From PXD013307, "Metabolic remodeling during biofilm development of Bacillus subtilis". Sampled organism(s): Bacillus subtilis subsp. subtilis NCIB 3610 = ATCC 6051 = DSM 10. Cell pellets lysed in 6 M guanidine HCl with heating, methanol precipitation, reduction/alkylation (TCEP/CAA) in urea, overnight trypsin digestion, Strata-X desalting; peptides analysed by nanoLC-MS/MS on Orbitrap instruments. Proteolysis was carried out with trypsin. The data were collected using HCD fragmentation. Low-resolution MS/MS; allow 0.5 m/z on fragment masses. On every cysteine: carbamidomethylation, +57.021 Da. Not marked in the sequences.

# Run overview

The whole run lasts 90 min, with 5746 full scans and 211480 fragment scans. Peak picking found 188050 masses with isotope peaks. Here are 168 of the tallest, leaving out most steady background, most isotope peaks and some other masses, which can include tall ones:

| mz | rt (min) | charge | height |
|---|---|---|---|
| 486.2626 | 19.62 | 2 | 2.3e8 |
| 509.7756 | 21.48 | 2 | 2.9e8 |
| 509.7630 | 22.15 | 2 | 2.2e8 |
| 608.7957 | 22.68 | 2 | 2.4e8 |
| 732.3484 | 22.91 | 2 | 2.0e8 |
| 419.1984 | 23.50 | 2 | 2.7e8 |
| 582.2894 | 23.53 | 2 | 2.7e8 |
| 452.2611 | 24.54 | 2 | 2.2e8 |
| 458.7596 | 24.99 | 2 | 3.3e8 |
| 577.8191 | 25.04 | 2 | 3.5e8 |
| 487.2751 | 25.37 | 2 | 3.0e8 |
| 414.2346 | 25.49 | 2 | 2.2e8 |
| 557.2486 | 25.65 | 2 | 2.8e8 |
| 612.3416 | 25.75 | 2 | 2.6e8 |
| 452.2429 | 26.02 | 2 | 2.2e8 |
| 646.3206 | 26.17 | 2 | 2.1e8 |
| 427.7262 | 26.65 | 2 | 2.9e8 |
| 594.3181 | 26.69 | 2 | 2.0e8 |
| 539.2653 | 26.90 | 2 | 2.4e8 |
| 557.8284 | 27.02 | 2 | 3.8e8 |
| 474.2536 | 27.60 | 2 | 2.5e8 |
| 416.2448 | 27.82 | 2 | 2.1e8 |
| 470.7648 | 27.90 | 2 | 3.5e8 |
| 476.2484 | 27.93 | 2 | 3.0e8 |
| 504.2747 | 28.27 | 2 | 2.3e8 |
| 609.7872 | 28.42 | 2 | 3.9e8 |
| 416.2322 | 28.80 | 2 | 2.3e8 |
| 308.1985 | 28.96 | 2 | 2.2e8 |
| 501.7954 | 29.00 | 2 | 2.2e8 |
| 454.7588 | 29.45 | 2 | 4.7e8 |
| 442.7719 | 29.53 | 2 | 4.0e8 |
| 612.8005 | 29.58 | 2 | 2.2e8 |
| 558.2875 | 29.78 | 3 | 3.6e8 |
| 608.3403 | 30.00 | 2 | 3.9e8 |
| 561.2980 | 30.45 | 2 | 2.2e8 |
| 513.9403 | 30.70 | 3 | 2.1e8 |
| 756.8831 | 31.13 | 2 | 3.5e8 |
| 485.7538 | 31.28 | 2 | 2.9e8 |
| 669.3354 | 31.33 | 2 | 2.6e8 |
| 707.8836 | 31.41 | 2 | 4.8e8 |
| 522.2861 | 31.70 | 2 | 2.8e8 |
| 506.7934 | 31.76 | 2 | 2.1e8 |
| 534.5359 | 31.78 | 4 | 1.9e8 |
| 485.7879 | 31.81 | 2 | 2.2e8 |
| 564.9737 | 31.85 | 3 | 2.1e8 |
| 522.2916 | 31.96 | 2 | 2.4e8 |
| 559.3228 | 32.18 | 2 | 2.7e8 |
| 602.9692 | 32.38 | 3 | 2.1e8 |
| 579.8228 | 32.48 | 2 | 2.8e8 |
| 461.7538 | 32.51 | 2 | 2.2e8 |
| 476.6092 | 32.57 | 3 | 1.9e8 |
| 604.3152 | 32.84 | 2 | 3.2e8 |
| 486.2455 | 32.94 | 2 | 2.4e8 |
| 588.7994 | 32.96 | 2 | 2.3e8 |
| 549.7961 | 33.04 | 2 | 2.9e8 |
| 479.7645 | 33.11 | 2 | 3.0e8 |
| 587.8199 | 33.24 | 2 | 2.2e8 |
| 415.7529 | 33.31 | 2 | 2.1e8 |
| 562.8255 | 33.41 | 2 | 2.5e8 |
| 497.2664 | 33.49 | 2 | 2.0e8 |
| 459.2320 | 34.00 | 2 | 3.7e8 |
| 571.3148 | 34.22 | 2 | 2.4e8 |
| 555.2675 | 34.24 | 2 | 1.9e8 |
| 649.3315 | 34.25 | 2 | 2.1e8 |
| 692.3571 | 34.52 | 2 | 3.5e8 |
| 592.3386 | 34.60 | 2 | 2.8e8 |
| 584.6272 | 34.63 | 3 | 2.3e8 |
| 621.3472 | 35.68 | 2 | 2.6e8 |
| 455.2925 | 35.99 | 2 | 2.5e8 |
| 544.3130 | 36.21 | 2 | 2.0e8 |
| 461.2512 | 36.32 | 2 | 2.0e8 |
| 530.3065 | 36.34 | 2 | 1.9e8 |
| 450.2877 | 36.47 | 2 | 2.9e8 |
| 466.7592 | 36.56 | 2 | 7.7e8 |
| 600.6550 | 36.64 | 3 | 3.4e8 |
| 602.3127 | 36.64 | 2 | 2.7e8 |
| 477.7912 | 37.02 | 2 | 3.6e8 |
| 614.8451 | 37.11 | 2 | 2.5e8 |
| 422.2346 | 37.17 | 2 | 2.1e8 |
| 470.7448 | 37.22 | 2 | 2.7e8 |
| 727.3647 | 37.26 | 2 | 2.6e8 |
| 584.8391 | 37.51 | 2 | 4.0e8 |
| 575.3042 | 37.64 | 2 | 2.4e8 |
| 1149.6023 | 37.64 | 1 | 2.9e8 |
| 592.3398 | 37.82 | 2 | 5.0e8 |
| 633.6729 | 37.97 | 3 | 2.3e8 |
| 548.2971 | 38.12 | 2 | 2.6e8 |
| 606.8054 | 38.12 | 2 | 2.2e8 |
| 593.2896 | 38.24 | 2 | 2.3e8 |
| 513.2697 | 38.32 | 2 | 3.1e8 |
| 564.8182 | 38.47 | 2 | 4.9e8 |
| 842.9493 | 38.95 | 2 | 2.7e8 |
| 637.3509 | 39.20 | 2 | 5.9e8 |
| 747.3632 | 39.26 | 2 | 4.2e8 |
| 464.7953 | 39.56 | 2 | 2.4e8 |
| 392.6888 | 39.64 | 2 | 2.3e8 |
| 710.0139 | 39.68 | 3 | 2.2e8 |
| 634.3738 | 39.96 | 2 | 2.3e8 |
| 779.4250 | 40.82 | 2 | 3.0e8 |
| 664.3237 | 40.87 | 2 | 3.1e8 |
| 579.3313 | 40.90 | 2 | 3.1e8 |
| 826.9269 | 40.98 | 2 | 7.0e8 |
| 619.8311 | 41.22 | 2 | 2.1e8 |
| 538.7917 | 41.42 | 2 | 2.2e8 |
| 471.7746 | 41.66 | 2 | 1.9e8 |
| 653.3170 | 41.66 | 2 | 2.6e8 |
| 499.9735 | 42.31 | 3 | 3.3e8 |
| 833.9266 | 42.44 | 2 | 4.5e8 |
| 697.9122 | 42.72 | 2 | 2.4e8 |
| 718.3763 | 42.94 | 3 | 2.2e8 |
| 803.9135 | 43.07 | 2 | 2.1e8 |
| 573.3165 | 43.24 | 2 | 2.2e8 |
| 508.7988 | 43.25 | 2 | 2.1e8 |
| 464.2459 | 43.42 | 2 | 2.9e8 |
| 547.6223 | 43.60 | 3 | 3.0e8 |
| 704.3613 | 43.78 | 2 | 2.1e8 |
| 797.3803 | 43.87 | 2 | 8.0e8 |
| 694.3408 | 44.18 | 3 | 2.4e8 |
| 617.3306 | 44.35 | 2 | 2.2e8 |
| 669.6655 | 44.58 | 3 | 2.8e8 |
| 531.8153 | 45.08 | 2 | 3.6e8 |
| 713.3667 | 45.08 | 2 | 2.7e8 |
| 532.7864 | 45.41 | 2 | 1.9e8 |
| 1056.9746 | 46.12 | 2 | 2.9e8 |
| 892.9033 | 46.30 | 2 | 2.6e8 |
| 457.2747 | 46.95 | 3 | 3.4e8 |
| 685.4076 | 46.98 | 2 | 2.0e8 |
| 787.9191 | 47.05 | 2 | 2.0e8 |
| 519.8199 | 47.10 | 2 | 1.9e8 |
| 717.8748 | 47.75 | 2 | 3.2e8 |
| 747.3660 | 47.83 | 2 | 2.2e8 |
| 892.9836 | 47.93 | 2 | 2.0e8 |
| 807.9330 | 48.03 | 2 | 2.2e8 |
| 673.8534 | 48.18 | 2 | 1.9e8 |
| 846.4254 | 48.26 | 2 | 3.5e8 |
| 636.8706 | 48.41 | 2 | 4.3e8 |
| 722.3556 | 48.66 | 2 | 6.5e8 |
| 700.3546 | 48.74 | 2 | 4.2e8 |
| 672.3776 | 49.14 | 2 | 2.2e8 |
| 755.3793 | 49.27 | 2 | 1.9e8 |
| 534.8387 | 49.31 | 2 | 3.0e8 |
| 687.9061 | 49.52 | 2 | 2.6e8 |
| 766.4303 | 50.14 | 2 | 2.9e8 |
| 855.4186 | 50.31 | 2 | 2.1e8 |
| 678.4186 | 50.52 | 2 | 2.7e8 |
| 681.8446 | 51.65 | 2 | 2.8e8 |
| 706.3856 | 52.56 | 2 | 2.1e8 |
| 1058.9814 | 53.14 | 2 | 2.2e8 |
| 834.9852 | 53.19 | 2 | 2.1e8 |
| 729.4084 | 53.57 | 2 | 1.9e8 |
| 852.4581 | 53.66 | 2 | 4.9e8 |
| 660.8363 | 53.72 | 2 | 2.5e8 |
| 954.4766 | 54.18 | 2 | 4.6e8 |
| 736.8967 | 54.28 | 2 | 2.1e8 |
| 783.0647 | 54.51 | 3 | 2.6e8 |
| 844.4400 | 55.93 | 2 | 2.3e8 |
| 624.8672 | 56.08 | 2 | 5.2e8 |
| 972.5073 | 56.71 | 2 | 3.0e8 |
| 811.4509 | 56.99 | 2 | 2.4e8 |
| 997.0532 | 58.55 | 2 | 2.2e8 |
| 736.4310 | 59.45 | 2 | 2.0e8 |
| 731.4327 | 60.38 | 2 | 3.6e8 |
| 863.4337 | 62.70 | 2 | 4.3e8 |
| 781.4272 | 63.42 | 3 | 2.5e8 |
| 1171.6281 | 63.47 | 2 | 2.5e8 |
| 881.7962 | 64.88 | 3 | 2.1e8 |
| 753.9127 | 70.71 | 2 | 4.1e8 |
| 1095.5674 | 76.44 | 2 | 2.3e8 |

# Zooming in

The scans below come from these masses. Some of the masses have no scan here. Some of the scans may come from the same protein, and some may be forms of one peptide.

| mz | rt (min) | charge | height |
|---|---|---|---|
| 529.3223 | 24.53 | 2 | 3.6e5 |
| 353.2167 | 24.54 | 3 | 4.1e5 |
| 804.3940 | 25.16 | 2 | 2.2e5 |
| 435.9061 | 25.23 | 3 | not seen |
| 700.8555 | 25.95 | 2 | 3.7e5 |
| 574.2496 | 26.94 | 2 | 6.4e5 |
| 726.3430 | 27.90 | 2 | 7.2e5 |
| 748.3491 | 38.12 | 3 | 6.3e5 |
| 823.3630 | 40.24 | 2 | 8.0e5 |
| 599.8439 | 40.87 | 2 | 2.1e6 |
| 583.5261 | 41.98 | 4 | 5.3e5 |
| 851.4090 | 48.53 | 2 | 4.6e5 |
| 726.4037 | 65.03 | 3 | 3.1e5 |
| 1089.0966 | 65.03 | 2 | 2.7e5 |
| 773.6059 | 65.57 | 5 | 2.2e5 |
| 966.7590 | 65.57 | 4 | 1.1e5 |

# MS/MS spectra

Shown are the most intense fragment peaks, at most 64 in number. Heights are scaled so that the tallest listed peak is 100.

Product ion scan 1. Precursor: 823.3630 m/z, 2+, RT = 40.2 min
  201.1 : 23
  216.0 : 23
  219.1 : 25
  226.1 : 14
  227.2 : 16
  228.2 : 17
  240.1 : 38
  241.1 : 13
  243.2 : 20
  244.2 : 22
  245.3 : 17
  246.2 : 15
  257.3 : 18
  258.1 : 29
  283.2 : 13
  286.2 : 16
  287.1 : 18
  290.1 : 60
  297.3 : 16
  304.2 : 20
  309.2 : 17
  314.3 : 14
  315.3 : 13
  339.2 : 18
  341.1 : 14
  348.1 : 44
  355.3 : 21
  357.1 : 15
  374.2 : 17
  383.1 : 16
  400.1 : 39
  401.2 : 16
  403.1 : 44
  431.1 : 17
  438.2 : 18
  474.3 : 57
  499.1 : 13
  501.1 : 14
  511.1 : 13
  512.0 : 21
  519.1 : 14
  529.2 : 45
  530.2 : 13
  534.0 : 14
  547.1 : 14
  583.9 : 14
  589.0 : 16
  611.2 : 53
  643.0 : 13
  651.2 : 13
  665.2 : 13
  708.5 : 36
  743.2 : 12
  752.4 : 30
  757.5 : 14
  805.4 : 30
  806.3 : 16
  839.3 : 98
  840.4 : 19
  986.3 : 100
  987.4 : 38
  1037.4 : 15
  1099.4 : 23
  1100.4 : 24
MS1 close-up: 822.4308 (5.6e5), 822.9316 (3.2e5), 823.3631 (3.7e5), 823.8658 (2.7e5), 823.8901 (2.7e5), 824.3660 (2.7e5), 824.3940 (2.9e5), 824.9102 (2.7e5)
Likeliest peptide: EQCELFSYDAVER (99%)
Peaks accounted for: 240.1 [b2-18], 258.1 [b2], 286.2 [y2-18], 287.1 [y2-17], 304.2 [y2], 400.1 [b3-18], 403.1 [y3], 474.3 [y4], 519.1 [a4], 529.2 [b4-18], 547.1 [b4], 752.4 [y6], 839.3 [y7], 840.4 [y7 M+1], 986.3 [y8], 987.4 [y8 M+1], 1099.4 [y9]

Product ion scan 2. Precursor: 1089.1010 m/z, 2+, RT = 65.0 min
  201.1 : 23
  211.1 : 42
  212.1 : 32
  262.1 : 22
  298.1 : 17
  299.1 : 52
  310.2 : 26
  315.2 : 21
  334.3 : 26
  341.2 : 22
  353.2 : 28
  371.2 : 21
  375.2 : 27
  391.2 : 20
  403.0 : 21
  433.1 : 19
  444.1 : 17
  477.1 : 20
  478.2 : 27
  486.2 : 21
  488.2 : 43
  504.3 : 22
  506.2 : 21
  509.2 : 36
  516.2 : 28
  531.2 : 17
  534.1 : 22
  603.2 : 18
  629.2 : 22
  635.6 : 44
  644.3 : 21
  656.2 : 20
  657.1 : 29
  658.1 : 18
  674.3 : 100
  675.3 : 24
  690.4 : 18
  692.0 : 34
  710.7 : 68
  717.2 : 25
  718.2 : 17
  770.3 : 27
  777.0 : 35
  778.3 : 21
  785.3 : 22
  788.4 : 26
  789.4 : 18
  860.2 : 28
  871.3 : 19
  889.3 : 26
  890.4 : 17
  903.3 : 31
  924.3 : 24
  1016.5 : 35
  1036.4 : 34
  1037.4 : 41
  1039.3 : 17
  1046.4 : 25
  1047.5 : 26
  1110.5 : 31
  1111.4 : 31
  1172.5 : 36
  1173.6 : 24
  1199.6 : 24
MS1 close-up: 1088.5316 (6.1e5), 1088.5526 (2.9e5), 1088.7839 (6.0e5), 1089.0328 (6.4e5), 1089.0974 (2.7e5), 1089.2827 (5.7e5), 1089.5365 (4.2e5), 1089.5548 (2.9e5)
Likeliest peptide: SLIGYLEQTGVLTQPVSMLK (90%)
Peaks accounted for: 201.1 [b2], 353.2 [b4-18], 371.2 [b4], 391.2 [y3], 478.2 [y4], 506.2 [a5], 516.2 [b5-18], 534.1 [b5], 629.2 [b6-18], 674.3 [y6], 675.3 [y6 M+1], 1016.5 [y9], 1172.5 [y11], 1173.6 [y11 M+1]

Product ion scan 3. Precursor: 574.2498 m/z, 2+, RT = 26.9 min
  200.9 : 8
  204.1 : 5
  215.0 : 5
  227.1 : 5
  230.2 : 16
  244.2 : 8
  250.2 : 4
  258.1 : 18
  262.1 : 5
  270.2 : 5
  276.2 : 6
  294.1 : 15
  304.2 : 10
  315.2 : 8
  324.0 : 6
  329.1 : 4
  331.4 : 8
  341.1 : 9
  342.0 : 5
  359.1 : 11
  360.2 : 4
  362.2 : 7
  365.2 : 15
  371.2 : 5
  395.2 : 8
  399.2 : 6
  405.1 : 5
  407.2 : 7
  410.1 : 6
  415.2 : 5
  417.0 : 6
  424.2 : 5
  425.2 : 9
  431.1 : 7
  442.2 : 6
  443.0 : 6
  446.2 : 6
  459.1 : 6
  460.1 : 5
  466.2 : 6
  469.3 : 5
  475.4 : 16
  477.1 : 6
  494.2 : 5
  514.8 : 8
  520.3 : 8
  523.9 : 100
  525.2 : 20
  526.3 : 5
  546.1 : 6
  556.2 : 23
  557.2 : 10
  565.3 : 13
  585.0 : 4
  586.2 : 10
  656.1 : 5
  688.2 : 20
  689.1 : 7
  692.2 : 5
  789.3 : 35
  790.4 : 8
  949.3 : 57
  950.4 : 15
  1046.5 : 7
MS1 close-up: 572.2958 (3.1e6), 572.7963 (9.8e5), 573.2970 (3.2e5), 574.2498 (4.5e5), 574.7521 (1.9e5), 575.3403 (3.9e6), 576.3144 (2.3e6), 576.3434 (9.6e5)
Likeliest peptide: TPCTYCAFK (99%)
Peaks accounted for: 276.2 [y2-18], 294.1 [y2], 341.1 [b3-18], 359.1 [b3], 365.2 [y3], 395.2 [y6^2], 442.2 [b4-18], 460.1 [b4], 475.4 [y7^2], 523.9 [y8^2], 525.2 [y4], 526.3 [y4 M+1], 565.3 [parent-18^2], 688.2 [y5], 689.1 [y5 M+1], 789.3 [y6], 790.4 [y6 M+1], 949.3 [y7], 950.4 [y7 M+1], 1046.5 [y8]

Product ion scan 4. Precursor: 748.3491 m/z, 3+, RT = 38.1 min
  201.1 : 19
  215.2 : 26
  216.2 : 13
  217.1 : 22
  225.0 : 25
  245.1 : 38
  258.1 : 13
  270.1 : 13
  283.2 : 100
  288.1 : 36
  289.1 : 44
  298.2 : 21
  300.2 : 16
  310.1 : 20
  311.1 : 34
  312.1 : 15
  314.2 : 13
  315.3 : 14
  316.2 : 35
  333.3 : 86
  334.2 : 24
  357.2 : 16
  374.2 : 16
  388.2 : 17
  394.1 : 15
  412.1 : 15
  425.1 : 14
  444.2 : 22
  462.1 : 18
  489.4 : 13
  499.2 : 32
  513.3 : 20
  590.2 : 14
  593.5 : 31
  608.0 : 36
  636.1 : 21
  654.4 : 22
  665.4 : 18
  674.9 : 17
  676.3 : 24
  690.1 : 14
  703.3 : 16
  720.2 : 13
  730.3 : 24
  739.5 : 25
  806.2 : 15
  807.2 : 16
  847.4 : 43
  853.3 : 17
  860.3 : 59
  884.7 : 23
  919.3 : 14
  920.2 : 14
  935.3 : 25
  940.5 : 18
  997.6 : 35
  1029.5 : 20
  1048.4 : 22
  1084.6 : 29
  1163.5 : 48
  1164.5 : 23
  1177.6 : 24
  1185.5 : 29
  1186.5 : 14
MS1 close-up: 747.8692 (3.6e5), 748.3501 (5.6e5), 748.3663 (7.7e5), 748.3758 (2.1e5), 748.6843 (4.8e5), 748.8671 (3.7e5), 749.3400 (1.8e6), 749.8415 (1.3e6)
Likeliest peptide: SVCQFDESLEENEYRPLK (90%)
Peaks accounted for: 357.2 [y3], 513.3 [y4], 676.3 [y5], 720.2 [b6-17 or b12^2], 1029.5 [y16^2], 1048.4 [y8], 1177.6 [y9]

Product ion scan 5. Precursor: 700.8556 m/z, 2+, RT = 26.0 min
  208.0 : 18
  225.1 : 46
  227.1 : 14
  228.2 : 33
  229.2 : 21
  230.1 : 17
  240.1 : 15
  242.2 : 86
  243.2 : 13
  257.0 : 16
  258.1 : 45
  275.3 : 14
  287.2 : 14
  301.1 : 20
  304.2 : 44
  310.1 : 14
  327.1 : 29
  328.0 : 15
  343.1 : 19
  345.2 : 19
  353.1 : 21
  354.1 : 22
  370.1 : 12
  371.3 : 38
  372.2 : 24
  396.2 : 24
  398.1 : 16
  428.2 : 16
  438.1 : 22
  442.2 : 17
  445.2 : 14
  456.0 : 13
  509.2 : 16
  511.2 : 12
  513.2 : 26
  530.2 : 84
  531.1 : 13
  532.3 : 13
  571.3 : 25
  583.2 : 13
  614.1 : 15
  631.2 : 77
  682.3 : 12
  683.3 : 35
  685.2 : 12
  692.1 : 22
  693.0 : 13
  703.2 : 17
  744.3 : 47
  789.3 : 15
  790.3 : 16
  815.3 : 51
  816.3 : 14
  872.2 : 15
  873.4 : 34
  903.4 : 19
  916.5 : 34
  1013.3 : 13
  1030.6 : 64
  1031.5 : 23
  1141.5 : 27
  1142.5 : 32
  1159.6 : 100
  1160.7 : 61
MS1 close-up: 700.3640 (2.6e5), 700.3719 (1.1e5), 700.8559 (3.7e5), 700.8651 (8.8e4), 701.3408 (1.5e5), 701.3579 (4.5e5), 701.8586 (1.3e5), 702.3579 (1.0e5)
Likeliest peptide: LQENTALTPEER (99%)
Peaks accounted for: 225.1 [b2-17], 242.2 [b2], 287.2 [y2-17], 304.2 [y2], 343.1 [a3], 353.1 [b3-18], 354.1 [b3-17], 371.3 [b3], 513.2 [y4-17], 530.2 [y4], 531.1 [y4 M+1], 631.2 [y5], 692.1 [parent-18^2], 744.3 [y6], 815.3 [y7], 816.3 [y7 M+1], 916.5 [y8], 1030.6 [y9], 1031.5 [y9 M+1], 1141.5 [y10-18], 1159.6 [y10], 1160.7 [y10 M+1]

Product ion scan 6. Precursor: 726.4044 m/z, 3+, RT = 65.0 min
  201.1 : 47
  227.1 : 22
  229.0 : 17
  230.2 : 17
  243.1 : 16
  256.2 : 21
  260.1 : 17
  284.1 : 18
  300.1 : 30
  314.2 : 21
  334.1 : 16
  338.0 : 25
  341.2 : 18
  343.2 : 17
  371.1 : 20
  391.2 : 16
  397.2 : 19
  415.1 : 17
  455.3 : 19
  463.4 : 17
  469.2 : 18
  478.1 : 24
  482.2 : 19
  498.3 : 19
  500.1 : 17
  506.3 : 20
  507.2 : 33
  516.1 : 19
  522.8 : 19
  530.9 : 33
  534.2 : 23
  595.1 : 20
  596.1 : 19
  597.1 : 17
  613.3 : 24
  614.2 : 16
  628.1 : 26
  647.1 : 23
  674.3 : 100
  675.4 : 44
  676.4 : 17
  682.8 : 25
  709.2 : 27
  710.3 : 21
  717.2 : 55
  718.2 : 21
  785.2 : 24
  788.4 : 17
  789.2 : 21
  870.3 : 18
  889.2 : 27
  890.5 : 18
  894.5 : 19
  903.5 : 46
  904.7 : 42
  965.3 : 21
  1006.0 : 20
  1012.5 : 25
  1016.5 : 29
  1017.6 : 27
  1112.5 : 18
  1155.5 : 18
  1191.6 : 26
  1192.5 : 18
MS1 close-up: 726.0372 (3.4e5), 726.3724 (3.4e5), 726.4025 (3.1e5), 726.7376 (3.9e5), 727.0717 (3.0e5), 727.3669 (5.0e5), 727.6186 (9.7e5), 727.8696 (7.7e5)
The same neutral mass as scan 2, at another charge and at about the same time. Shared peaks include scan 2's b2, b4, b5, y3, y4, y6 and y9.
Likeliest peptide: SLIGYLEQTGVLTQPVSMLK (99%)
Peaks accounted for: 201.1 [b2], 243.1 [y2-17], 260.1 [y2], 314.2 [b3], 343.2 [a4], 371.1 [b4], 391.2 [y3], 478.1 [y4], 506.3 [a5], 522.8 [b10-18^2], 534.2 [b5], 674.3 [y6], 675.4 [y6 M+1], 903.5 [y8], 1016.5 [y9]

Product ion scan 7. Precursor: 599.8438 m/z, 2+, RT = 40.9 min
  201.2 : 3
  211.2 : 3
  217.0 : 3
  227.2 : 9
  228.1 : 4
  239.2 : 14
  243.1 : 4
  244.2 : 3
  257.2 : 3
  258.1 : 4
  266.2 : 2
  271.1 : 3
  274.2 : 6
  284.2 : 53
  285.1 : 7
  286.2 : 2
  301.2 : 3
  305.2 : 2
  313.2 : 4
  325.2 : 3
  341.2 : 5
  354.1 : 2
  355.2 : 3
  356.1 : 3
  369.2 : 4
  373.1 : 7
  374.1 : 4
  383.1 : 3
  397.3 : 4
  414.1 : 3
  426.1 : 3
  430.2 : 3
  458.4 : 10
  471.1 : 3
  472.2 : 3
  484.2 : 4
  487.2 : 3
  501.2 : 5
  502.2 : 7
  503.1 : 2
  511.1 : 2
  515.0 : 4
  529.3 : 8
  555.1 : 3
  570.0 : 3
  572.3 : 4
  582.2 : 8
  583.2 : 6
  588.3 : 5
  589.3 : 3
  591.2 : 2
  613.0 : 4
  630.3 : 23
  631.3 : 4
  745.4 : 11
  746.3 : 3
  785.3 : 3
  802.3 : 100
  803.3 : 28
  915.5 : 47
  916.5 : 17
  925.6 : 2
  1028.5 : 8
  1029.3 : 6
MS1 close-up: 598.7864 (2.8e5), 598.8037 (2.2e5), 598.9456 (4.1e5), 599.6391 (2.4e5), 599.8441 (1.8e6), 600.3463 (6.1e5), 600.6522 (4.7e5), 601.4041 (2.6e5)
Likeliest peptide: GLLLGDQEVVR (99%)
Peaks accounted for: 257.2 [y2-17], 266.2 [b3-18], 274.2 [y2], 284.2 [b3], 355.2 [y3-18], 369.2 [a4], 397.3 [b4], 458.4 [y8^2], 502.2 [y4], 503.1 [y4 M+1], 630.3 [y5], 631.3 [y5 M+1], 745.4 [y6], 746.3 [y6 M+1], 802.3 [y7], 803.3 [y7 M+1], 915.5 [y8], 916.5 [y8 M+1], 925.6 [b9], 1028.5 [y9], 1029.3 [y9 M+1]

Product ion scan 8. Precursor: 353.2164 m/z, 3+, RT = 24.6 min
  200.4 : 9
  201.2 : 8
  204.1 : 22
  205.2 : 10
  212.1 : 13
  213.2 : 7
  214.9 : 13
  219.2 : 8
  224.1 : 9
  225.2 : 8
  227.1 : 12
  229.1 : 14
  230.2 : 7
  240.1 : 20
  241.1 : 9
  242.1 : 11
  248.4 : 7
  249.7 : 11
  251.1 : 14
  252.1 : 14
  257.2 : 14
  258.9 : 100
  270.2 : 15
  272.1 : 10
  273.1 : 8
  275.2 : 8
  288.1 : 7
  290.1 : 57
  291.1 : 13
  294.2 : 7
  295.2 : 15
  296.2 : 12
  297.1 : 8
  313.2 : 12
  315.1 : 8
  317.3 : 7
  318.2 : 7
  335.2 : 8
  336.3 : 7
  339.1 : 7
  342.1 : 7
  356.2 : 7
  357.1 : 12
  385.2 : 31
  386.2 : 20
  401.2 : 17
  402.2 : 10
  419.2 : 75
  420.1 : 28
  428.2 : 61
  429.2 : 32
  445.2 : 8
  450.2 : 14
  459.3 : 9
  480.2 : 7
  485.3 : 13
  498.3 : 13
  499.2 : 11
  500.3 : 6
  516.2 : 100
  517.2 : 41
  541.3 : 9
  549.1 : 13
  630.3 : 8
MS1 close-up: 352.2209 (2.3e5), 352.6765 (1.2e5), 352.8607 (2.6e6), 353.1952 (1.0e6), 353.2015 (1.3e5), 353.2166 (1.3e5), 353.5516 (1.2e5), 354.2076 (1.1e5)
Likeliest peptide: SNIINAGLKK (85%)
Peaks accounted for: 257.2 [y2-18], 258.9 [y5^2], 275.2 [y2], 315.1 [b3], 428.2 [b4], 445.2 [y4], 516.2 [y5], 517.2 [y5 M+1], 630.3 [y6]

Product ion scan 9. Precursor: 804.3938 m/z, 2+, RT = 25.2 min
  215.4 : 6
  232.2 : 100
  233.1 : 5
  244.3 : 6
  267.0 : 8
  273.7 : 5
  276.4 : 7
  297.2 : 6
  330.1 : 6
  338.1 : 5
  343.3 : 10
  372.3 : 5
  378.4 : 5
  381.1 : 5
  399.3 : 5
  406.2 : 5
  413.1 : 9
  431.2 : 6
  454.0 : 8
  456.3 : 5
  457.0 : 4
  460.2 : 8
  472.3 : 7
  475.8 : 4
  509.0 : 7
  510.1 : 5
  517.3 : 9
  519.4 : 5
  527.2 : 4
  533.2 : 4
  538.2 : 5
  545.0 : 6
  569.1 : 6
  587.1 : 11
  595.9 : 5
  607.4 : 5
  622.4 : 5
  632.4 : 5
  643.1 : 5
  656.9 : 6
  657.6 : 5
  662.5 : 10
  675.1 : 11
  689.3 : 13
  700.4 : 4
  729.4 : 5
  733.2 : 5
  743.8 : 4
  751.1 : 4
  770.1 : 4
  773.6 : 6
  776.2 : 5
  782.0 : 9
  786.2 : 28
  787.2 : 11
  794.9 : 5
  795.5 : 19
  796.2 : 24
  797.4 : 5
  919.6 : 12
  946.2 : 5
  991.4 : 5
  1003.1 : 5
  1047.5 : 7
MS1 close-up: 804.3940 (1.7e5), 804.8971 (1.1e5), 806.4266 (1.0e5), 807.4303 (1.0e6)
Likeliest peptide: RTFQEAGEQITDGR (90%)
Peaks accounted for: 232.2 [y2], 330.1 [y3-17], 431.2 [y4-17], 460.2 [b8^2], 533.2 [b4], 662.5 [b5], 689.3 [y6], 795.5 [parent-18^2], 919.6 [b8], 1047.5 [b9]

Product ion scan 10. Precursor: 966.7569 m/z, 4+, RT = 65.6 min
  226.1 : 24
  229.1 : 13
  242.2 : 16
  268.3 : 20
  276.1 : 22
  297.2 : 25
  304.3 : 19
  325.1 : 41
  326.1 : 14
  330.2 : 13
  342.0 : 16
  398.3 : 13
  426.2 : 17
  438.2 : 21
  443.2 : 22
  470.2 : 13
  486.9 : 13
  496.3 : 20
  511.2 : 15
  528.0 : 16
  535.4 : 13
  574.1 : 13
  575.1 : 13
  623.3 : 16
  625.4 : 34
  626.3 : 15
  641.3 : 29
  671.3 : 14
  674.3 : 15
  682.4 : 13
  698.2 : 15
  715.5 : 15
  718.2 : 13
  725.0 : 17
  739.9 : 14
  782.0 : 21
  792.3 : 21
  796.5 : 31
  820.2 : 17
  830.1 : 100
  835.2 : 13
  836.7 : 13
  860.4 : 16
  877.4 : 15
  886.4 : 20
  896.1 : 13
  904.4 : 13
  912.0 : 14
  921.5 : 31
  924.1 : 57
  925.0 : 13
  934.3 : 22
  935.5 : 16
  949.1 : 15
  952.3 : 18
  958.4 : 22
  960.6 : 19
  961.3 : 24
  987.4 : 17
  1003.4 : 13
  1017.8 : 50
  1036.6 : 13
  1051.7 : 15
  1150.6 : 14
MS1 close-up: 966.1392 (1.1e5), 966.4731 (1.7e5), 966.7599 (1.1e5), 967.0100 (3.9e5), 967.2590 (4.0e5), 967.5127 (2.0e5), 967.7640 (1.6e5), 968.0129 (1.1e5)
Likeliest peptide: ATPAGVLYFHIHDPMIQSNLPLGLDEIEQEIFKK (90%)
Peaks accounted for: 242.2 [a3], 268.3 [y4^2], 398.3 [b5], 535.4 [y4], 725.0 [y12^2], 792.3 [y6], 830.1 [y14^2], 921.5 [y7], 987.4 [y17^2]

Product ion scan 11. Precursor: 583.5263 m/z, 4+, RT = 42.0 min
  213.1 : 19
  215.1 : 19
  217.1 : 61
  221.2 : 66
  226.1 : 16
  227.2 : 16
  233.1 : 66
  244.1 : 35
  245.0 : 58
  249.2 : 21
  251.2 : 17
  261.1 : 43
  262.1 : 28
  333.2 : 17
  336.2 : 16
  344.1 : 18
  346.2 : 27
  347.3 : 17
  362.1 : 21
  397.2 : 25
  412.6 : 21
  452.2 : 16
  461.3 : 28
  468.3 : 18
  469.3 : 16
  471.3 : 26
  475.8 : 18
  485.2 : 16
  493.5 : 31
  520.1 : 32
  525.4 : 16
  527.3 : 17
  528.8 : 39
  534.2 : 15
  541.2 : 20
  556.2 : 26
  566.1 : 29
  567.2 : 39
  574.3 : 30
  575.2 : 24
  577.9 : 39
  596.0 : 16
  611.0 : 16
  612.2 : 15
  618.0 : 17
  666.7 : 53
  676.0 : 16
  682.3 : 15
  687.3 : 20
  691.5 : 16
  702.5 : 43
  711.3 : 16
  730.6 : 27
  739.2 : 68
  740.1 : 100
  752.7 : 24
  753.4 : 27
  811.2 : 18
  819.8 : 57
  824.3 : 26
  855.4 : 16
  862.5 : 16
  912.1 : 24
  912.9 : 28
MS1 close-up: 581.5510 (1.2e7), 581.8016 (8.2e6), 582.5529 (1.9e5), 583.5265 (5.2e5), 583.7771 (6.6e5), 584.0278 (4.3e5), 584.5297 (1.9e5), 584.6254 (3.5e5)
Likeliest peptide: METFNACPFSHFASHGLHLK (98%)
Peaks accounted for: 233.1 [a2], 261.1 [b2], 344.1 [b3-18], 362.1 [b3], 397.2 [y3], 493.5 [y13^3], 567.2 [y5], 739.2 [y13^2], 819.8 [y14^2], 862.5 [y8]

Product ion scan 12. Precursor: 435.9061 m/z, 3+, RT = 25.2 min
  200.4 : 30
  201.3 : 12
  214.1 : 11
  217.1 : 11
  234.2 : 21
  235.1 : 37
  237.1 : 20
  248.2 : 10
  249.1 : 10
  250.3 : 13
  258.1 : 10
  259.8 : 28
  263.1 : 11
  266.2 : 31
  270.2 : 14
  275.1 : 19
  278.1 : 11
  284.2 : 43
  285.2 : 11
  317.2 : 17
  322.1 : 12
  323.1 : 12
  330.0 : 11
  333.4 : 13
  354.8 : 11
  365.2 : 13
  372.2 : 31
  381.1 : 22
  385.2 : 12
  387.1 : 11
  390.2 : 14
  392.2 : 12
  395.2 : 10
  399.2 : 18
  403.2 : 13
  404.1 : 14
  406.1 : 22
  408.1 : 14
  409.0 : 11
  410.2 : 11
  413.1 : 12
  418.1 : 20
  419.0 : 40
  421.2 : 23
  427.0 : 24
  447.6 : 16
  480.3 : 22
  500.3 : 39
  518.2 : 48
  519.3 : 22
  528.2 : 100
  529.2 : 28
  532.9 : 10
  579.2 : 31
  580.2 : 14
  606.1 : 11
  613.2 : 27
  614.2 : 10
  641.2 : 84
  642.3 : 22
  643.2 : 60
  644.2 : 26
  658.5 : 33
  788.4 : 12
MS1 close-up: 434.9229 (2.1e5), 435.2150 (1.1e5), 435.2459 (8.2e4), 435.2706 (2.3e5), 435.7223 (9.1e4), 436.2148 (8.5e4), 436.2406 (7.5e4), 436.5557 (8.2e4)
Likeliest peptide: RLEELFPHHK (99%)
Peaks accounted for: 270.2 [b2], 284.2 [y2], 399.2 [b3], 404.1 [y3-17], 421.2 [y3], 518.2 [y4], 519.3 [y4 M+1], 528.2 [b4], 529.2 [b4 M+1], 641.2 [b5], 642.3 [b5 M+1], 788.4 [b6]

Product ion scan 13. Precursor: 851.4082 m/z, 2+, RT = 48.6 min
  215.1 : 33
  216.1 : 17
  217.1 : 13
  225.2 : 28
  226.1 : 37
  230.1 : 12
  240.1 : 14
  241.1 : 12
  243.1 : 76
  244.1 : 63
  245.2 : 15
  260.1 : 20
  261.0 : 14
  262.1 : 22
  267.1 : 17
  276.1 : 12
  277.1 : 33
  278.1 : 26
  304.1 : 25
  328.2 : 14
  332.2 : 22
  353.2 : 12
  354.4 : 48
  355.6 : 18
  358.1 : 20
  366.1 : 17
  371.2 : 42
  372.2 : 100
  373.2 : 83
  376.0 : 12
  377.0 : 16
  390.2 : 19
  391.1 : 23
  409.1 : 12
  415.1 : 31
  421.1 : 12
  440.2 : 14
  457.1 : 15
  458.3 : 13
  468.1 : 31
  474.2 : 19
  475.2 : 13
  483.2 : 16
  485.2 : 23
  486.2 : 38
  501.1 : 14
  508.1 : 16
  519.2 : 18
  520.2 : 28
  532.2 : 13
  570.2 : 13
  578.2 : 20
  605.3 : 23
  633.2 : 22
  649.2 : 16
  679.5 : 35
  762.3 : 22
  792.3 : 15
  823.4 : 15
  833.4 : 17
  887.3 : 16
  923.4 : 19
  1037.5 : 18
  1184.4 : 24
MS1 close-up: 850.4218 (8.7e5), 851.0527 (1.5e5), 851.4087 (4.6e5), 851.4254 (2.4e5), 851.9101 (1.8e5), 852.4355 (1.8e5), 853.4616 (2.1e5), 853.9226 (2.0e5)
Likeliest peptide: NQQFFNMLTYGNPK (99%)
Peaks accounted for: 215.1 [a2], 225.2 [b2-18], 226.1 [b2-17 or y2-18], 243.1 [b2], 353.2 [b3-18], 358.1 [y3], 371.2 [b3], 415.1 [y4], 501.1 [b4-17], 519.2 [y9^2], 578.2 [y5], 679.5 [y6], 762.3 [b6-17], 792.3 [y7], 923.4 [y8], 1037.5 [y9], 1184.4 [y10]

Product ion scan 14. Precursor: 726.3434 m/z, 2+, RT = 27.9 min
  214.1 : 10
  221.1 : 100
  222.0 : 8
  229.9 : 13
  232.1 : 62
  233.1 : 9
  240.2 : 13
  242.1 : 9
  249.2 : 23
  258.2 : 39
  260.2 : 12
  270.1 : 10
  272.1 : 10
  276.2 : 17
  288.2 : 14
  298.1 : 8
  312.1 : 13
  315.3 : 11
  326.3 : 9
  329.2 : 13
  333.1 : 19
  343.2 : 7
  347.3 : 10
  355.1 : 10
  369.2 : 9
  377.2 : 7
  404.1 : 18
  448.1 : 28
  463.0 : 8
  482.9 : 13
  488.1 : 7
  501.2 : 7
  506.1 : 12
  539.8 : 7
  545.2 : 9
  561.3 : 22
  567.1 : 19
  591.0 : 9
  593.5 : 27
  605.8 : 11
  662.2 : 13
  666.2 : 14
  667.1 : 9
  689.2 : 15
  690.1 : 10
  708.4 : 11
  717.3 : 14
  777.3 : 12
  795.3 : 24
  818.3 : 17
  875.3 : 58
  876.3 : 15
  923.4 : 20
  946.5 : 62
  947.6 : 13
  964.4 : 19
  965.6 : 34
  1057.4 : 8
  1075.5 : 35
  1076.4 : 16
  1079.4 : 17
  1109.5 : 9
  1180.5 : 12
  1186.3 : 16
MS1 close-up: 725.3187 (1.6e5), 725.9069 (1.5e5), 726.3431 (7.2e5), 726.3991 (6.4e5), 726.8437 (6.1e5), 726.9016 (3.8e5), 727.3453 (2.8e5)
Compared with scan 9, the neutral mass is about 156.10 Da lighter. Shared peaks include scan 9's y2 and y6. Shifted by that mass: scan 9's b4 to 377.2 (b3 here), b5 to 506.1 (b4 here).
Likeliest peptide: TFQEAGEQITDGR (99%)
Peaks accounted for: 214.1 [y2-18], 221.1 [a2], 232.1 [y2], 249.2 [b2], 329.2 [y3-18], 347.3 [y3], 377.2 [b3], 448.1 [y4], 488.1 [b4-18], 506.1 [b4], 561.3 [y5], 689.2 [y6], 717.3 [parent-18^2], 818.3 [y7], 875.3 [y8], 876.3 [y8 M+1], 946.5 [y9], 947.6 [y9 M+1], 1057.4 [y10-18], 1075.5 [y10], 1076.4 [y10 M+1]

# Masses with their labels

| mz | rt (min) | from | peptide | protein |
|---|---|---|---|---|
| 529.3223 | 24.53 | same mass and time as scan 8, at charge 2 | SNIINAGLKK | addB |
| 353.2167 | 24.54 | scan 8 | SNIINAGLKK | addB |
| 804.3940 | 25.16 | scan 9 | RTFQEAGEQITDGR | addB |
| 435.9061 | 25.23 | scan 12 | RLEELFPHHK | addB |
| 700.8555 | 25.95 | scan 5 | LQENTALTPEER | ycnC |
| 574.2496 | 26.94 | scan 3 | TPCTYCAFK | addB |
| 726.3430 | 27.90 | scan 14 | TFQEAGEQITDGR | addB |
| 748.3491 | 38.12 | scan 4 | SVCQFDESLEENEYRPLK | addB |
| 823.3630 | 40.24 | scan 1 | EQCELFSYDAVER | addB |
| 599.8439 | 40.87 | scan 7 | GLLLGDQEVVR | addB |
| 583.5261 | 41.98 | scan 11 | METFNACPFSHFASHGLHLK | addB |
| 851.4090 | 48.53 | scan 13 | NQQFFNMLTYGNPK | ycnC |
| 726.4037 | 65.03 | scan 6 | SLIGYLEQTGVLTQPVSMLK | ycnC |
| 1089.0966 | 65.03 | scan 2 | SLIGYLEQTGVLTQPVSMLK | ycnC |
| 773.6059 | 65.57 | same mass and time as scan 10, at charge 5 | ATPAGVLYFHIHDPMIQSNLPLGLDEIEQEIFKK | addB |
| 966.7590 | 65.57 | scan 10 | ATPAGVLYFHIHDPMIQSNLPLGLDEIEQEIFKK | addB |

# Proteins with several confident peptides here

- Scans 1, 3, 4, 7, 8, 9, 10, 11, 12 and 14: 10 peptides of ATP-dependent helicase/deoxyribonuclease subunit B (addB, P23477). These scans cover residues 687-696, 795-814, 854-866, 1001-1034, 1039-1049, 1060-1069, 1094-1107 and 1119-1145 of its 1166 residues.
- Scans 2, 5, 6 and 13: 3 peptides of Uncharacterized HTH-type transcriptional regulator YcnC (ycnC, P94423). These scans cover residues 69-80, 95-108 and 268-287 of its 292 residues.